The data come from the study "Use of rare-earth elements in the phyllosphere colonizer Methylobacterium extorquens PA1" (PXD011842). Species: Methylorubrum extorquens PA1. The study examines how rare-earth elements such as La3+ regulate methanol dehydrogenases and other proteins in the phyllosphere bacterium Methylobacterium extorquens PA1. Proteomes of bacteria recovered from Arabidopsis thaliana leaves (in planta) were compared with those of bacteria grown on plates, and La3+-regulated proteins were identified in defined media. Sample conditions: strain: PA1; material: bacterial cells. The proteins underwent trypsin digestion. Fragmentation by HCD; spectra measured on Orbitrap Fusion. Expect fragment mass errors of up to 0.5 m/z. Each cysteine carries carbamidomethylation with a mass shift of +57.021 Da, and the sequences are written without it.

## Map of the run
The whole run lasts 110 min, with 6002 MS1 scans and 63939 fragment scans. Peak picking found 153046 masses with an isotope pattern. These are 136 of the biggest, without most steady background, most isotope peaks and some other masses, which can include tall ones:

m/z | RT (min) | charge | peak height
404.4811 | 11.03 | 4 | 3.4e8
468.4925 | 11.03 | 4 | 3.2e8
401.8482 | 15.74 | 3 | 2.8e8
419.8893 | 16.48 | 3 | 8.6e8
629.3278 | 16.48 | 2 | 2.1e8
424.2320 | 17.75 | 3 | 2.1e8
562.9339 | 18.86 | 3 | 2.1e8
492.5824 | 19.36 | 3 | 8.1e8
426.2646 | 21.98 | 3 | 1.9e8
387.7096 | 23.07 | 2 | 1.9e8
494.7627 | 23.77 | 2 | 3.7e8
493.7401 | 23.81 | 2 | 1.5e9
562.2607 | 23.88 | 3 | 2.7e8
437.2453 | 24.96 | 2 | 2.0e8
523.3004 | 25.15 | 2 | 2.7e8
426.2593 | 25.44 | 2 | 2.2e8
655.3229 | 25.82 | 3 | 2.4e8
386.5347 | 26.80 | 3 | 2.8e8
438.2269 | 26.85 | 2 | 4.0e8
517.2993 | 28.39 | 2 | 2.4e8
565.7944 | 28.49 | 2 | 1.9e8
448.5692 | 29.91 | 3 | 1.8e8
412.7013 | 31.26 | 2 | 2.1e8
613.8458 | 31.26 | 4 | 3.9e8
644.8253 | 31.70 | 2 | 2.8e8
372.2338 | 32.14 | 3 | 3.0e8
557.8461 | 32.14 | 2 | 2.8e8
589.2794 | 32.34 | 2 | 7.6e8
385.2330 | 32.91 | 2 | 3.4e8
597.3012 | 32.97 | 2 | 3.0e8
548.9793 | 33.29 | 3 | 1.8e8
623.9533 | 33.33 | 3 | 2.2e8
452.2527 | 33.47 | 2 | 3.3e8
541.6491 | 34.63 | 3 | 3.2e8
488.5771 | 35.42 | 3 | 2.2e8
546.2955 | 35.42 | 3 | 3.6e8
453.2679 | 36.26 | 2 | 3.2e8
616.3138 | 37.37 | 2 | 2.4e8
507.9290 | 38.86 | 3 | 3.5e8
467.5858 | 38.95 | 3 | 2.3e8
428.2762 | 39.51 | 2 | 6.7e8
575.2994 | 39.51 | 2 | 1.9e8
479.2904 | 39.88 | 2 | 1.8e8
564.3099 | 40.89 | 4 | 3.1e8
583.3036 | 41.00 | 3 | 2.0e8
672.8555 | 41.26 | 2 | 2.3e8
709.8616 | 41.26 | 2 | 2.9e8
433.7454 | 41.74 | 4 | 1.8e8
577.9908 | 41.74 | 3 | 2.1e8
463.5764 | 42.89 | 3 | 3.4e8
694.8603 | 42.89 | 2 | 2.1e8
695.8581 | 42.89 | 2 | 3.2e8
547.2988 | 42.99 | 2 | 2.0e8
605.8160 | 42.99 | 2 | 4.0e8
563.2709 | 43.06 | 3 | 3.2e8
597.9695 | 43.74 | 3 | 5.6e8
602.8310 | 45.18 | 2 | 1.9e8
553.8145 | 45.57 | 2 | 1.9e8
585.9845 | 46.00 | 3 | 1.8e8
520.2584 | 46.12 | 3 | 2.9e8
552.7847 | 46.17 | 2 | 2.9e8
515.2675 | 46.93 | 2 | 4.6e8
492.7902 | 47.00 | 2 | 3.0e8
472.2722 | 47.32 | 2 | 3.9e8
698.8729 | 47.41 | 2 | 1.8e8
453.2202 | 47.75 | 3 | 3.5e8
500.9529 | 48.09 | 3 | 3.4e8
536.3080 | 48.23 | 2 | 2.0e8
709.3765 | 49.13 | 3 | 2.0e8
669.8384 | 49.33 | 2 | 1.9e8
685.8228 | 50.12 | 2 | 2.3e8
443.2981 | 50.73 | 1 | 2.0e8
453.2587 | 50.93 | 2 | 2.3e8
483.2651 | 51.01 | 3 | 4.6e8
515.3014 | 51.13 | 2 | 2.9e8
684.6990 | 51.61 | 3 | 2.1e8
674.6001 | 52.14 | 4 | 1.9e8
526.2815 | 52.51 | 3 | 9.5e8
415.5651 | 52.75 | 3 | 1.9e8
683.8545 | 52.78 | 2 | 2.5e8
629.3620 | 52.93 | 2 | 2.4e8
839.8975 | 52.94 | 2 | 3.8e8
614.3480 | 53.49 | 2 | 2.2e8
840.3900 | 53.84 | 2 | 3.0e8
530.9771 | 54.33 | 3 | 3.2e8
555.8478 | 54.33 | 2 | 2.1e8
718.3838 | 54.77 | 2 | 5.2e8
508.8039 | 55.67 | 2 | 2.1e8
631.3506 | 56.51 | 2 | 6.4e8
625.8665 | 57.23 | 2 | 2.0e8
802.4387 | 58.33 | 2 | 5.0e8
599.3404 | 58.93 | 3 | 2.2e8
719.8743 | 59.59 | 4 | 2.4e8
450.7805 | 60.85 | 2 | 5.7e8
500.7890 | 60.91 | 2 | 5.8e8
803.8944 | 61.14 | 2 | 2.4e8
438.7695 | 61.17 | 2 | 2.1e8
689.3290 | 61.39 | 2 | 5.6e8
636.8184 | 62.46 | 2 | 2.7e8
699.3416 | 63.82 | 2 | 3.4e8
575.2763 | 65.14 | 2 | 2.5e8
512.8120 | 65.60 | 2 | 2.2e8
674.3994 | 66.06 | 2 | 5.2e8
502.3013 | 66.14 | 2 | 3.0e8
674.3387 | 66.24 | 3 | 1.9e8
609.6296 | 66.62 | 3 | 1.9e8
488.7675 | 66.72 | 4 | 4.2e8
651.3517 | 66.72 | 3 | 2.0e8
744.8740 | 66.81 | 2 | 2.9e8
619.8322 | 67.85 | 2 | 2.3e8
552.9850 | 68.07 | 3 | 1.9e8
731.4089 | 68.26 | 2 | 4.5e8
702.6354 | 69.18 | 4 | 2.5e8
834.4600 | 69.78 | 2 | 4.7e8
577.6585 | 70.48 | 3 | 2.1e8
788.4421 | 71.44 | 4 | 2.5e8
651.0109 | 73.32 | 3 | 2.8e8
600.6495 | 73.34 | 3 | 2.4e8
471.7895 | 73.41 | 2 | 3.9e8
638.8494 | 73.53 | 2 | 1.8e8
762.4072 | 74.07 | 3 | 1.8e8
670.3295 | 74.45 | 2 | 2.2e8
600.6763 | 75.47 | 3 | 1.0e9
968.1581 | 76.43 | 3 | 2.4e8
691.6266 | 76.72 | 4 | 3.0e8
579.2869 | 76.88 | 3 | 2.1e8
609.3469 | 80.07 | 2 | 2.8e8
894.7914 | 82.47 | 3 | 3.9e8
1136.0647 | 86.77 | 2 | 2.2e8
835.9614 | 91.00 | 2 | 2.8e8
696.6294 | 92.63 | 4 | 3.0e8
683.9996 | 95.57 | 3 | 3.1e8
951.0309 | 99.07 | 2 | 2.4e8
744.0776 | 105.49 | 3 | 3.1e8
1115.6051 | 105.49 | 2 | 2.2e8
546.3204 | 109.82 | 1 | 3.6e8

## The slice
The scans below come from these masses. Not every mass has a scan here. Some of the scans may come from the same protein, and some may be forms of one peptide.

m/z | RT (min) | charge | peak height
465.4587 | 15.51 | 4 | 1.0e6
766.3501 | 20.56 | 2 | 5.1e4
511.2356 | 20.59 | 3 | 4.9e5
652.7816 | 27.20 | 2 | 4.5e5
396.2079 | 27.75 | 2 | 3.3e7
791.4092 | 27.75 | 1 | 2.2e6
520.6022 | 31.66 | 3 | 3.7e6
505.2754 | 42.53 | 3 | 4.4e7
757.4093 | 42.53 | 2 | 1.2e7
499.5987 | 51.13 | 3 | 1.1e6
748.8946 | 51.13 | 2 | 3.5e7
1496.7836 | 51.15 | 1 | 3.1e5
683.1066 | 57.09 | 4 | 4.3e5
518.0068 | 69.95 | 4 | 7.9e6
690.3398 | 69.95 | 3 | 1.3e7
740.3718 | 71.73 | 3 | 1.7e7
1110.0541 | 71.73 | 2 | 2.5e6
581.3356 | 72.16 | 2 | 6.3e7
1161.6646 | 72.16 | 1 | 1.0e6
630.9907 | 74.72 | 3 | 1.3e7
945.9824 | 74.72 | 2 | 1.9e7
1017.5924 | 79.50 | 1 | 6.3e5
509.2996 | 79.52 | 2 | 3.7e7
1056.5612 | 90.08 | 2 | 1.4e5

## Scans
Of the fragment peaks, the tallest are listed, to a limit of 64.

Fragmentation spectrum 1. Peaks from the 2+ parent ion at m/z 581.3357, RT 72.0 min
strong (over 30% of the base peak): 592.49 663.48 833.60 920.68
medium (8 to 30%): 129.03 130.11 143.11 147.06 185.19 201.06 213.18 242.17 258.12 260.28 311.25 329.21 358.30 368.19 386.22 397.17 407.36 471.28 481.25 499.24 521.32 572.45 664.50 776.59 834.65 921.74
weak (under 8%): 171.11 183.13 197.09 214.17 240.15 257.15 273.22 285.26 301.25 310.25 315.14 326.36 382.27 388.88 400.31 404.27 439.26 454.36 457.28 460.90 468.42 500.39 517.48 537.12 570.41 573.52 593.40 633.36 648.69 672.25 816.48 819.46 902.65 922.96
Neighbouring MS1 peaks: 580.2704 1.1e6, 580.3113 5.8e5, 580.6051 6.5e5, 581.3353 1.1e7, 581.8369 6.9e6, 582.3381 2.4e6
Peptide: AGISGLAANFIK 99%
From: ATP synthase subunit delta (atpH, A9W2R4, Methylorubrum extorquens)
Peak assignments: [(147.06, "y1"), (242.17, "b3"), (260.28, "y2"), (301.25, "a4"), (311.25, "b4-H2O"), (329.21, "b4"), (358.30, "a5"), (368.19, "b5-H2O"), (386.22, "b5"), (388.88, "y7²⁺"), (407.36, "y3"), (460.90, "y9²⁺"), (499.24, "b6"), (517.48, "y10²⁺"), (521.32, "y4"), (570.41, "b7"), (572.45, "p-H2O²⁺"), (592.49, "y5"), (593.40, "y5 iso1"), (663.48, "y6"), (664.50, "y6 iso1"), (776.59, "y7"), (816.48, "y8-NH3"), (833.60, "y8"), (834.65, "y8 iso1"), (920.68, "y9"), (921.74, "y9 iso1")]

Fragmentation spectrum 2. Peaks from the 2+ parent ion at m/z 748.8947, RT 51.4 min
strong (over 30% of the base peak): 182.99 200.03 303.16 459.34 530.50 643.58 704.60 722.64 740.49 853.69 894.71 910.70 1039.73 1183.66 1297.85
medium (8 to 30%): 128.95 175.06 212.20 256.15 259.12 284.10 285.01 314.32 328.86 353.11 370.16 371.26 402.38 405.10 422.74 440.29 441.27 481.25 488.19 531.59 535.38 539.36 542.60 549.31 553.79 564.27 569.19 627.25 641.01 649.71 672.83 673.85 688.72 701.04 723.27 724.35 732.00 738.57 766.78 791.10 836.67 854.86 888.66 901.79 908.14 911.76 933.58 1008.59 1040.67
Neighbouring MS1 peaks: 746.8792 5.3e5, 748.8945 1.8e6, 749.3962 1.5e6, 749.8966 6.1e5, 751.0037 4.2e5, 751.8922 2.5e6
Peptide: AQNGSEGPLLAGVAGR 99%
From: ATP synthase subunit delta (atpH, A9W2R4, Methylorubrum extorquens)
Peak assignments: [(303.16, "y3"), (314.32, "b3"), (402.38, "y4"), (440.29, "b5-H2O"), (441.27, "b5-NH3"), (459.34, "y5"), (530.50, "y6"), (531.59, "y6 iso1"), (643.58, "y7"), (649.71, "y14²⁺"), (724.35, "b8-NH3"), (738.57, "y8-H2O"), (853.69, "y9"), (854.86, "y9 iso1"), (910.70, "y10"), (911.76, "y10 iso1"), (1039.73, "y11"), (1040.67, "y11 iso1"), (1183.66, "y13"), (1297.85, "y14")]

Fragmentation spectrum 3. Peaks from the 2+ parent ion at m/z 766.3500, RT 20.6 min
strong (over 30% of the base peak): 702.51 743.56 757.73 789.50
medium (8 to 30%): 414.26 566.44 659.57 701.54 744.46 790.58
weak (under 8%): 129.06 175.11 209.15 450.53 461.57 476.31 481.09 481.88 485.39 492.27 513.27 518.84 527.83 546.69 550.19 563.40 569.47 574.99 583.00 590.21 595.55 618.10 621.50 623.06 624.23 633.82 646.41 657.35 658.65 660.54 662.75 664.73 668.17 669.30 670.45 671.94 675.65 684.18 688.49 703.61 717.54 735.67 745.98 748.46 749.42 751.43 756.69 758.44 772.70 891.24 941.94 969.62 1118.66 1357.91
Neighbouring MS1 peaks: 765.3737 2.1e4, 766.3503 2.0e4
Peptide: ARADLTDPENCNR 90%
From: DUF3108 domain-containing protein (KEC54_25315, A0AAX3WG61, Methylorubrum extorquens)
Peak assignments: [(175.11, "y1"), (414.26, "b4"), (563.40, "y4"), (743.56, "b7"), (744.46, "b7 iso1"), (757.73, "p-H2O²⁺"), (789.50, "y6"), (790.58, "y6 iso1"), (969.62, "b9"), (1118.66, "y9"), (1357.91, "b12")]

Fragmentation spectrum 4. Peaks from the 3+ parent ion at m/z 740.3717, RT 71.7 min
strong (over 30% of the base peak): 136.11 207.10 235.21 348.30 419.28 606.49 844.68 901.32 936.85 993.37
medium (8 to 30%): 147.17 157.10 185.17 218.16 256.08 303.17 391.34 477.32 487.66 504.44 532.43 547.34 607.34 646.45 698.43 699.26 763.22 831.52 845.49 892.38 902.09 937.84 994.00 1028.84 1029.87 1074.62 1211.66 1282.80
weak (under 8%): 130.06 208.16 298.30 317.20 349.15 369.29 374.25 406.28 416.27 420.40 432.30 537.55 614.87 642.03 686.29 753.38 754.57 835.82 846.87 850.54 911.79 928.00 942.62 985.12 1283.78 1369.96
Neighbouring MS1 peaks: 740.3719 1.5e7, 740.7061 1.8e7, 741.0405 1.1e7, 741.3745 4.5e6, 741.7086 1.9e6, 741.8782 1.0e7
Peptide: YALALYELAHDQGQVDDVAK 99%
From: ATP synthase subunit delta (atpH, A9W2R4, Methylorubrum extorquens)
Peak assignments: [(136.11, "immonium Y"), (147.17, "y1"), (207.10, "a2"), (218.16, "y2"), (235.21, "b2"), (317.20, "y3"), (348.30, "b3"), (391.34, "a4"), (416.27, "y8²⁺"), (419.28, "b4"), (420.40, "b4 iso1"), (432.30, "y4"), (504.44, "a5"), (532.43, "b5"), (547.34, "y5"), (606.49, "y11²⁺"), (642.03, "y12²⁺"), (646.45, "y6"), (698.43, "y13²⁺"), (763.22, "y14²⁺"), (831.52, "y8"), (844.68, "y15²⁺"), (901.32, "y16²⁺"), (936.85, "y17²⁺"), (942.62, "y9-NH3"), (993.37, "y18²⁺"), (1028.84, "y19²⁺"), (1074.62, "y10"), (1211.66, "y11"), (1282.80, "y12"), (1283.78, "y12 iso1")]

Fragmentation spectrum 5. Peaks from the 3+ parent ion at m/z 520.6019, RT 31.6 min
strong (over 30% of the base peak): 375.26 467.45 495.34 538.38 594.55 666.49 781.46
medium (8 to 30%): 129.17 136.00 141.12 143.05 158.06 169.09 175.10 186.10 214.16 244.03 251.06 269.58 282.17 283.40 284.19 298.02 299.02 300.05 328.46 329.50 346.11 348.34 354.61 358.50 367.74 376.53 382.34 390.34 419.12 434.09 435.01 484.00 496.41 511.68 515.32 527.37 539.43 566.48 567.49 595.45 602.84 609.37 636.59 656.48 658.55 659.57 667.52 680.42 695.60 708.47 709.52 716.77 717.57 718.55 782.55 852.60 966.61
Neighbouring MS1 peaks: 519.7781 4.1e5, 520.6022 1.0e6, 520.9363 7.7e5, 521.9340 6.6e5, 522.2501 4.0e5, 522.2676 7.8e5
Peptide: KRLPVGGGNDEFDR 95%
From: histidine kinase (Mchl_5712, B7L3L8, Methylorubrum extorquens)
Peak assignments: [(175.10, "y1"), (298.02, "b5²⁺"), (467.45, "a4"), (484.00, "y9²⁺"), (495.34, "b4"), (496.41, "b4 iso1"), (566.48, "y4 or a5"), (594.55, "b5"), (595.45, "b5 iso1"), (708.47, "b7"), (709.52, "b7 iso1"), (716.77, "y13²⁺"), (852.60, "y7"), (966.61, "y9")]

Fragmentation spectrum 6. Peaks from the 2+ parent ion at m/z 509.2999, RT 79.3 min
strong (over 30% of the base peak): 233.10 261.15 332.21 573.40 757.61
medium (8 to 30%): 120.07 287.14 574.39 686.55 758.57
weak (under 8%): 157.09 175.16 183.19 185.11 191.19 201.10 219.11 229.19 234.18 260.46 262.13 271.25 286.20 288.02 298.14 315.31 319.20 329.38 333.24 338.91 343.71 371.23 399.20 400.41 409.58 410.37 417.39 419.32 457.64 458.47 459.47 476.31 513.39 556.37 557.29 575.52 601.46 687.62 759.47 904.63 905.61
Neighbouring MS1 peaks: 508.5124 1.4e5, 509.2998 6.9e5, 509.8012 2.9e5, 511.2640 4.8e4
Peptide: LFALPGMIR 99%
From: ATP synthase subunit delta (atpH, A9W2R4, Methylorubrum extorquens)
Peak assignments: [(120.07, "immonium F"), (157.09, "y1-H2O"), (175.16, "y1"), (233.10, "a2"), (261.15, "b2"), (287.14, "y5²⁺"), (332.21, "b3"), (417.39, "a4"), (476.31, "y4"), (556.37, "y5-NH3"), (557.29, "y5-NH3 iso1"), (573.40, "y5"), (574.39, "y5 iso1"), (686.55, "y6"), (687.62, "y6 iso1"), (757.61, "y7"), (758.57, "y7 iso1"), (904.63, "y8"), (905.61, "y8 iso1")]

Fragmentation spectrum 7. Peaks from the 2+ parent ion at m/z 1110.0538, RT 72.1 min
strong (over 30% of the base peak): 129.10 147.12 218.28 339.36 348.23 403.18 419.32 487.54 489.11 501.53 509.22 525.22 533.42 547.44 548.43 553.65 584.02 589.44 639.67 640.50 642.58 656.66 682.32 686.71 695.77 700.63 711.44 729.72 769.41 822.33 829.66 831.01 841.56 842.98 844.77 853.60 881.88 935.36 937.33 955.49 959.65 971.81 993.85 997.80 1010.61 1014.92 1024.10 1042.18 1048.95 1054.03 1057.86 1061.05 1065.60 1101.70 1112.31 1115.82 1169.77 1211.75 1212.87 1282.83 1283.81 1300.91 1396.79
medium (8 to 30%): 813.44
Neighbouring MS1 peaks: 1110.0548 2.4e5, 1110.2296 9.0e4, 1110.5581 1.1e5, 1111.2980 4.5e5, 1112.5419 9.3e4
The same neutral mass as scan 4, at another charge and at about the same time. The peaks in common include that scan's b3, b4, y1, y2, y5, y11, y12 and y15²⁺.
Peptide: YALALYELAHDQGQVDDVAK 99%
From: ATP synthase subunit delta (atpH, A9W2R4, Methylorubrum extorquens)
Peak assignments: [(129.10, "y1-H2O"), (147.12, "y1"), (218.28, "y2"), (348.23, "b3"), (419.32, "b4"), (547.44, "y5"), (813.44, "y8-H2O"), (844.77, "y15²⁺"), (959.65, "y9"), (1211.75, "y11"), (1212.87, "y11 iso1"), (1282.83, "y12"), (1283.81, "y12 iso1")]

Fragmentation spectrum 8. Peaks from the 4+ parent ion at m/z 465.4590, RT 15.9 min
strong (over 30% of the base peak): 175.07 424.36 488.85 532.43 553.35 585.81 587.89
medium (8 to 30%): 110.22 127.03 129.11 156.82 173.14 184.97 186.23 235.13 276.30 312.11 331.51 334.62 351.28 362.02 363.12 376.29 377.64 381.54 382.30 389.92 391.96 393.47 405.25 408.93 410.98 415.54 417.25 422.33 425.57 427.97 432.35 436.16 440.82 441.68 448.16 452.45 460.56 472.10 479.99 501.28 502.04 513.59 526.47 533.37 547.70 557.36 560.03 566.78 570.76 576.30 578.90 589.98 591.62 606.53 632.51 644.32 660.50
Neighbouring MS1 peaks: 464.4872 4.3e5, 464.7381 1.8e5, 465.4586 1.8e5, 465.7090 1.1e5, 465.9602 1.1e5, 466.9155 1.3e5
Peptide: no confident match

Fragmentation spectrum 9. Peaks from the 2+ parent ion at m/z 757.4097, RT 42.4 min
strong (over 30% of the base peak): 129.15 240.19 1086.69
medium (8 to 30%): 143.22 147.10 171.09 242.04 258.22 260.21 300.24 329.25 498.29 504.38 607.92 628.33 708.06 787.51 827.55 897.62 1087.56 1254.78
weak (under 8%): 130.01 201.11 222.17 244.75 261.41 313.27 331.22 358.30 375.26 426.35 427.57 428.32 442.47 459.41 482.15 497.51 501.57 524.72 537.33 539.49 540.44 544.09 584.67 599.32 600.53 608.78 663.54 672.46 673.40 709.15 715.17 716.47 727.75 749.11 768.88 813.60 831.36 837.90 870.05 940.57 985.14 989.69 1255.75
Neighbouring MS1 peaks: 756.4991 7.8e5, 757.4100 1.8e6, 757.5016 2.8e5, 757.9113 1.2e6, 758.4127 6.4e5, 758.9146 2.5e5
Peptide: VAEKPSDAVIEDIK 99%
From: ATP synthase subunit delta (atpH, A9W2R4, Methylorubrum extorquens)
Peak assignments: [(129.15, "y1-H2O"), (143.22, "a2"), (147.10, "y1"), (171.09, "b2"), (260.21, "y2"), (300.24, "b3"), (358.30, "y3-NH3"), (375.26, "y3"), (428.32, "b4"), (504.38, "y4"), (544.09, "y10²⁺"), (607.92, "y11²⁺"), (672.46, "y12²⁺"), (708.06, "y13²⁺"), (716.47, "y6"), (787.51, "y7"), (897.62, "b9"), (989.69, "y9"), (1086.69, "y10"), (1087.56, "y10 iso1"), (1254.78, "b12"), (1255.75, "b12 iso1")]

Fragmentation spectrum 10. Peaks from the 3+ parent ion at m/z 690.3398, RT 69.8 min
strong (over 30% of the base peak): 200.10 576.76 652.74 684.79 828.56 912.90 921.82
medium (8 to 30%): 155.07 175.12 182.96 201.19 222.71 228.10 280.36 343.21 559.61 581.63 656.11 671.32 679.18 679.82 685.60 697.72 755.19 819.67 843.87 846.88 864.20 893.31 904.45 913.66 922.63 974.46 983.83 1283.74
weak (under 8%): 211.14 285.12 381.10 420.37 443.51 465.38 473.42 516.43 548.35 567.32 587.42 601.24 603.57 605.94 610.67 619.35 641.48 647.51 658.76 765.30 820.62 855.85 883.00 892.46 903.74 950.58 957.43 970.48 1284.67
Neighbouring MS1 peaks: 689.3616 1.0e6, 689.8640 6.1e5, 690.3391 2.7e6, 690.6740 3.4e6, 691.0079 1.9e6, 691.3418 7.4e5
Peptide: NLDAFDALYRESDDLRR 99%
From: ATP synthase subunit delta (atpH, A9W2R4, Methylorubrum extorquens)
Peak assignments: [(175.12, "y1"), (200.10, "a2"), (211.14, "b2-NH3"), (222.71, "y3²⁺"), (228.10, "b2"), (280.36, "y4²⁺"), (343.21, "b3"), (465.38, "y11³⁺"), (576.76, "y14³⁺"), (652.74, "y16³⁺"), (684.79, "p-H2O³⁺"), (697.72, "y11²⁺"), (755.19, "y12²⁺"), (819.67, "y13-H2O²⁺"), (828.56, "y13²⁺"), (864.20, "y14²⁺"), (921.82, "y15²⁺")]

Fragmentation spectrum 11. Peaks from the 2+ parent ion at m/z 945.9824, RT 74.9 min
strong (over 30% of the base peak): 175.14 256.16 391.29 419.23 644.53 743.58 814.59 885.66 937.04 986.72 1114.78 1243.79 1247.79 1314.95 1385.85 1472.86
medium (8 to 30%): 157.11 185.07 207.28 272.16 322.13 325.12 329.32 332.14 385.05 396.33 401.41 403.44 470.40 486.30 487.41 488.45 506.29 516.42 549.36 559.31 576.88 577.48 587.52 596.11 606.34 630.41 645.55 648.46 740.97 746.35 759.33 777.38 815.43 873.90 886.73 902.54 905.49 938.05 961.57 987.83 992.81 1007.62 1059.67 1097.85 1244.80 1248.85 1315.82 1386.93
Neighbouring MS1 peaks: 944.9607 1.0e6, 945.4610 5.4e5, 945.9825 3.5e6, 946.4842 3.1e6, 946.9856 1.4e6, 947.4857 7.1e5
Peptide: SPAYSAAEQTAAVGALLDR 99%
From: ATP synthase subunit delta (atpH, A9W2R4, Methylorubrum extorquens)
Peak assignments: [(157.11, "a2 or y1-H2O"), (175.14, "y1"), (185.07, "b2"), (256.16, "b3"), (272.16, "y2-H2O"), (391.29, "a4"), (401.41, "b4-H2O"), (403.44, "y3"), (419.23, "b4"), (488.45, "b5-H2O"), (506.29, "b5"), (516.42, "y4"), (549.36, "a6"), (559.31, "b6-H2O"), (577.48, "b6"), (587.52, "y5"), (630.41, "b7-H2O"), (644.53, "y6"), (645.55, "y6 iso1"), (648.46, "b7"), (743.58, "y7"), (777.38, "b8"), (814.59, "y8"), (815.43, "y8 iso1"), (885.66, "y9"), (886.73, "y9 iso1"), (902.54, "y18²⁺"), (905.49, "b9"), (937.04, "p-H2O²⁺"), (986.72, "y10"), (987.83, "y10 iso1"), (1059.67, "b11-H2O"), (1114.78, "y11"), (1243.79, "y12"), (1244.80, "y12 iso1"), (1247.79, "b13"), (1248.85, "b13 iso1"), (1314.95, "y13"), (1315.82, "y13 iso1"), (1385.85, "y14"), (1386.93, "y14 iso1"), (1472.86, "y15")]

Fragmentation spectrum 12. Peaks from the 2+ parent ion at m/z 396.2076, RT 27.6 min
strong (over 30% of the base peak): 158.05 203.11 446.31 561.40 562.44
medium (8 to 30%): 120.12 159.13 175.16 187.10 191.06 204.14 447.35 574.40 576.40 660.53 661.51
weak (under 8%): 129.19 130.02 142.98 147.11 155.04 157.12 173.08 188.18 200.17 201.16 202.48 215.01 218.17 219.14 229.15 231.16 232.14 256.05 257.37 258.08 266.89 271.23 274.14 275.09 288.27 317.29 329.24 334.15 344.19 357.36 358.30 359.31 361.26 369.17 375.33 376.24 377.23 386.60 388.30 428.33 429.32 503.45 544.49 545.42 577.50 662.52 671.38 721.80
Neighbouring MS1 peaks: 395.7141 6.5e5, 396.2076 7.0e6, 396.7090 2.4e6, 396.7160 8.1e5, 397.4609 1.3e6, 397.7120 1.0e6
Peptide: MVDASLR 98%
From: ATP synthase subunit delta (atpH, A9W2R4, Methylorubrum extorquens)
Peak assignments: [(157.12, "y1-H2O"), (175.16, "y1"), (203.11, "a2"), (231.16, "b2"), (271.23, "y2-NH3"), (288.27, "y2"), (375.33, "y3"), (428.33, "y4-H2O"), (446.31, "y4"), (447.35, "y4 iso1"), (561.40, "y5"), (660.53, "y6"), (661.51, "y6 iso1")]

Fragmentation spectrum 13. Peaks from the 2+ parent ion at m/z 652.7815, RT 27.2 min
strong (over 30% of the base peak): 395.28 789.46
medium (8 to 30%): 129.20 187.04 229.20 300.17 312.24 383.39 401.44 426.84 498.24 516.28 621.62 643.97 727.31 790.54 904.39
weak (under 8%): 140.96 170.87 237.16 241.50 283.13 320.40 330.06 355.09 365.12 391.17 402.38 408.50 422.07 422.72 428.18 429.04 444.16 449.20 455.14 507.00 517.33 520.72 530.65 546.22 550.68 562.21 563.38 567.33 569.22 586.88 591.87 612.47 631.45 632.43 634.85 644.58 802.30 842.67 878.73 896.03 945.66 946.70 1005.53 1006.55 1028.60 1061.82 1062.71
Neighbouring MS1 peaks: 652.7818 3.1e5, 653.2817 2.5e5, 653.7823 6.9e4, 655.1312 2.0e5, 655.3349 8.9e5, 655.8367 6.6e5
Against scan 3, this peptide measures about 227.14 Da lighter. Shared peaks include scan 3's y4 and y6. Shifted by that mass: scan 3's b4 to 187.04 (b2 here), b7 to 516.28 (b5 here).
Peptide: ADLTDPENCNR 99%
From: DUF3108 domain-containing protein (KEC54_25315, A0AAX3WG61, Methylorubrum extorquens)
Peak assignments: [(187.04, "b2"), (300.17, "b3"), (383.39, "b4-H2O"), (395.28, "y6²⁺"), (401.44, "b4"), (449.20, "y3"), (498.24, "b5-H2O"), (516.28, "b5"), (517.33, "b5 iso1"), (546.22, "y4-NH3"), (563.38, "y4"), (643.97, "p-H2O²⁺"), (789.46, "y6"), (790.54, "y6 iso1"), (904.39, "y7"), (1005.53, "y8"), (1006.55, "y8 iso1")]

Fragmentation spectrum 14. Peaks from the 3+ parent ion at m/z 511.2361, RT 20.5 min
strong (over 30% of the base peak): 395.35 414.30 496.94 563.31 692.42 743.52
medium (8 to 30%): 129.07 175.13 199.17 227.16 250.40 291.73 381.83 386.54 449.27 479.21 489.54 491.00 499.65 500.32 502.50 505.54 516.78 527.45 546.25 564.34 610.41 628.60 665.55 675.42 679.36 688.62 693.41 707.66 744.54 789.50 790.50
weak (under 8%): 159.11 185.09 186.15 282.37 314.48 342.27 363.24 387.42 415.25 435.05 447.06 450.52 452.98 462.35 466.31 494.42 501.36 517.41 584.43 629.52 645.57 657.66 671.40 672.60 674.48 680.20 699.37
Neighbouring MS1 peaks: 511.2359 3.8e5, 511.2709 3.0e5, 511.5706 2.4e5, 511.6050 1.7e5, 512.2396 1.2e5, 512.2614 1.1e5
Same neutral mass as scan 3, in a different charge state and at about the same time. Shared peaks include that scan's b4, b7, y1, y4 and y6.
Peptide: ARADLTDPENCNR 99%
From: DUF3108 domain-containing protein (KEC54_25315, A0AAX3WG61, Methylorubrum extorquens)
Peak assignments: [(175.13, "y1"), (395.35, "y6²⁺"), (414.30, "b4"), (415.25, "b4 iso1"), (449.27, "y3"), (452.98, "y7²⁺"), (505.54, "p-H2O³⁺"), (527.45, "b5"), (563.31, "y4"), (564.34, "y4 iso1"), (610.41, "b6-H2O"), (628.60, "b6"), (629.52, "b6 iso1"), (674.48, "y5-H2O"), (675.42, "y5-NH3"), (679.36, "b12²⁺"), (692.42, "y5"), (693.41, "y5 iso1"), (743.52, "b7"), (744.54, "b7 iso1"), (789.50, "y6"), (790.50, "y6 iso1")]

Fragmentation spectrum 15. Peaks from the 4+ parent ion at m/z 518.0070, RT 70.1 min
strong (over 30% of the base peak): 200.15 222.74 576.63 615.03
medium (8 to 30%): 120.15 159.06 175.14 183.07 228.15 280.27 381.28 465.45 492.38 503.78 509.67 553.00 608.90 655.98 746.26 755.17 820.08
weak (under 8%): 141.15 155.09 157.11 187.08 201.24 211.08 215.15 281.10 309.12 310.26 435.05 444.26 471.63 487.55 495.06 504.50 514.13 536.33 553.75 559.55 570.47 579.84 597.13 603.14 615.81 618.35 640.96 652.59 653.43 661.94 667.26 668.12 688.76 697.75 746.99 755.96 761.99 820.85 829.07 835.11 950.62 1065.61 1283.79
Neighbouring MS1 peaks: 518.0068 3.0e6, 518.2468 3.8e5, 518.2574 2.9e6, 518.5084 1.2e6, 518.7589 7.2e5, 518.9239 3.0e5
The same neutral mass as scan 10, in a different charge state and at about the same time. Shared peaks include that scan's b2, y1, y3²⁺, y4²⁺, y11³⁺, y12²⁺ and y14³⁺.
Peptide: NLDAFDALYRESDDLRR 99%
From: ATP synthase subunit delta (atpH, A9W2R4, Methylorubrum extorquens)
Peak assignments: [(120.15, "immonium F"), (175.14, "y1"), (200.15, "a2"), (211.08, "b2-NH3"), (222.74, "y3²⁺"), (228.15, "b2"), (280.27, "y4²⁺"), (381.28, "y6²⁺"), (444.26, "y3"), (465.45, "y11³⁺"), (553.00, "y13³⁺"), (576.63, "y14³⁺"), (608.90, "y15-H2O³⁺"), (615.03, "y15³⁺"), (661.94, "y10²⁺"), (755.17, "y12²⁺")]

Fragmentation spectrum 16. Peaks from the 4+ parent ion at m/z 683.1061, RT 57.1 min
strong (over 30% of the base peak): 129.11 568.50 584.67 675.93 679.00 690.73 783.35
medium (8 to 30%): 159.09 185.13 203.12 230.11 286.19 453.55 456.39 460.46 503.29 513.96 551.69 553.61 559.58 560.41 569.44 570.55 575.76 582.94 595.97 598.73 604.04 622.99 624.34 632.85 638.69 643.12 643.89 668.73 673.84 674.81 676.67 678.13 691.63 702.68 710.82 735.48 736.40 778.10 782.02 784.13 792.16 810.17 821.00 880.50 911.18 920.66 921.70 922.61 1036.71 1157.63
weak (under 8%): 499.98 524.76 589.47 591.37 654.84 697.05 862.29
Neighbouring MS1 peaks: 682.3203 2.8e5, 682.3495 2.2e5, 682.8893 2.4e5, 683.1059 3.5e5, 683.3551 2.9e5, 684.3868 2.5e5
Peptide: no confident match

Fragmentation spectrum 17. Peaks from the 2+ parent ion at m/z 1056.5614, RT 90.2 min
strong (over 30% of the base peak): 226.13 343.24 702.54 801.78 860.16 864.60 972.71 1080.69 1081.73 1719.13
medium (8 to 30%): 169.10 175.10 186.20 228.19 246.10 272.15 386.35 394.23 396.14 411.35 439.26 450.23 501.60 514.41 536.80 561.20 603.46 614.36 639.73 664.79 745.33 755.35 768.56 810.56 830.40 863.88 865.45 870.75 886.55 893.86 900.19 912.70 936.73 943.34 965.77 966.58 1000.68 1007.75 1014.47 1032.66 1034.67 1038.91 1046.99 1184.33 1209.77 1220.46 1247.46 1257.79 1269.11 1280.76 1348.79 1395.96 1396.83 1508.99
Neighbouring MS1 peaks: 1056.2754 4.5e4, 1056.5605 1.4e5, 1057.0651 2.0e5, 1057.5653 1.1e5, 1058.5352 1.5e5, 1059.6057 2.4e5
Peptide: PAPQPLLDAEPAPLPFDPAR 99%
From: Cysteine hydrolase (KEC54_09695, A0A2N9AU60, Methylorubrum extorquens)
Peak assignments: [(169.10, "b2"), (175.10, "y1"), (228.19, "y2-H2O"), (246.10, "y2"), (343.24, "y3"), (394.23, "b4"), (702.54, "y6"), (860.16, "y16²⁺"), (886.55, "b9-NH3"), (912.70, "y8"), (966.58, "y9-NH3"), (972.71, "y18²⁺"), (1014.47, "b10-H2O"), (1032.66, "b10"), (1080.69, "y10"), (1081.73, "y10 iso1"), (1209.77, "y11"), (1280.76, "y12"), (1395.96, "y13"), (1396.83, "y13 iso1"), (1508.99, "y14"), (1719.13, "y16")]

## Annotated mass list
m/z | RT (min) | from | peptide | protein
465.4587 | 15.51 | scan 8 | unlabelled | -
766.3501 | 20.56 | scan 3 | ARADLTDPENCNR | DUF3108 domain-containing protein (A0AAX3WG61)
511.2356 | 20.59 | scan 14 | ARADLTDPENCNR | DUF3108 domain-containing protein (A0AAX3WG61)
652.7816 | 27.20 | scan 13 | ADLTDPENCNR | DUF3108 domain-containing protein (A0AAX3WG61)
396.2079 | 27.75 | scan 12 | MVDASLR | atpH
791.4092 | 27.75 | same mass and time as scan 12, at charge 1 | MVDASLR | atpH
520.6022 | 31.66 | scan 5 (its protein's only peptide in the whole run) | KRLPVGGGNDEFDR | histidine kinase (B7L3L8) (rests on one peptide)
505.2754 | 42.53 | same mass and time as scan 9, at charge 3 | VAEKPSDAVIEDIK | atpH
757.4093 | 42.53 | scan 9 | VAEKPSDAVIEDIK | atpH
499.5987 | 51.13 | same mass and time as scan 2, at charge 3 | AQNGSEGPLLAGVAGR | atpH
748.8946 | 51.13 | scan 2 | AQNGSEGPLLAGVAGR | atpH
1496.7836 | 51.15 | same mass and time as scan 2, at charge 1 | AQNGSEGPLLAGVAGR | atpH
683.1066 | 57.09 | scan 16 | unlabelled | -
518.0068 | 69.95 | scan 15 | NLDAFDALYRESDDLRR | atpH
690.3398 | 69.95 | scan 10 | NLDAFDALYRESDDLRR | atpH
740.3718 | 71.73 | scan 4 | YALALYELAHDQGQVDDVAK | atpH
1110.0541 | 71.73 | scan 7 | YALALYELAHDQGQVDDVAK | atpH
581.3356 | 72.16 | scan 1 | AGISGLAANFIK | atpH
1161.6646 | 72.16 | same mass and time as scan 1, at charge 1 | AGISGLAANFIK | atpH
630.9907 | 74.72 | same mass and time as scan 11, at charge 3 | SPAYSAAEQTAAVGALLDR | atpH
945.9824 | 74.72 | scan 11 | SPAYSAAEQTAAVGALLDR | atpH
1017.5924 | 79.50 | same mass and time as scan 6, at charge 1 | LFALPGMIR | atpH
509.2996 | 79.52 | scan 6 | LFALPGMIR | atpH
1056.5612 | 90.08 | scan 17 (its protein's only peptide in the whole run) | PAPQPLLDAEPAPLPFDPAR | Cysteine hydrolase (A0A2N9AU60) (rests on one peptide)

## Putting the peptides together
- Scans 1, 2, 4, 6, 7, 9, 10, 11, 12 and 15: 8 peptides of ATP synthase subunit delta (atpH, A9W2R4, Methylorubrum extorquens). These scans cover residues 2-54, 58-88, 96-104, 123-136 and 169-175 of its 189 residues.
- Scans 3, 13 and 14: 2 peptides of DUF3108 domain-containing protein (KEC54_25315, A0AAX3WG61, Methylorubrum extorquens). These scans cover residues 165-177 of its 298 residues.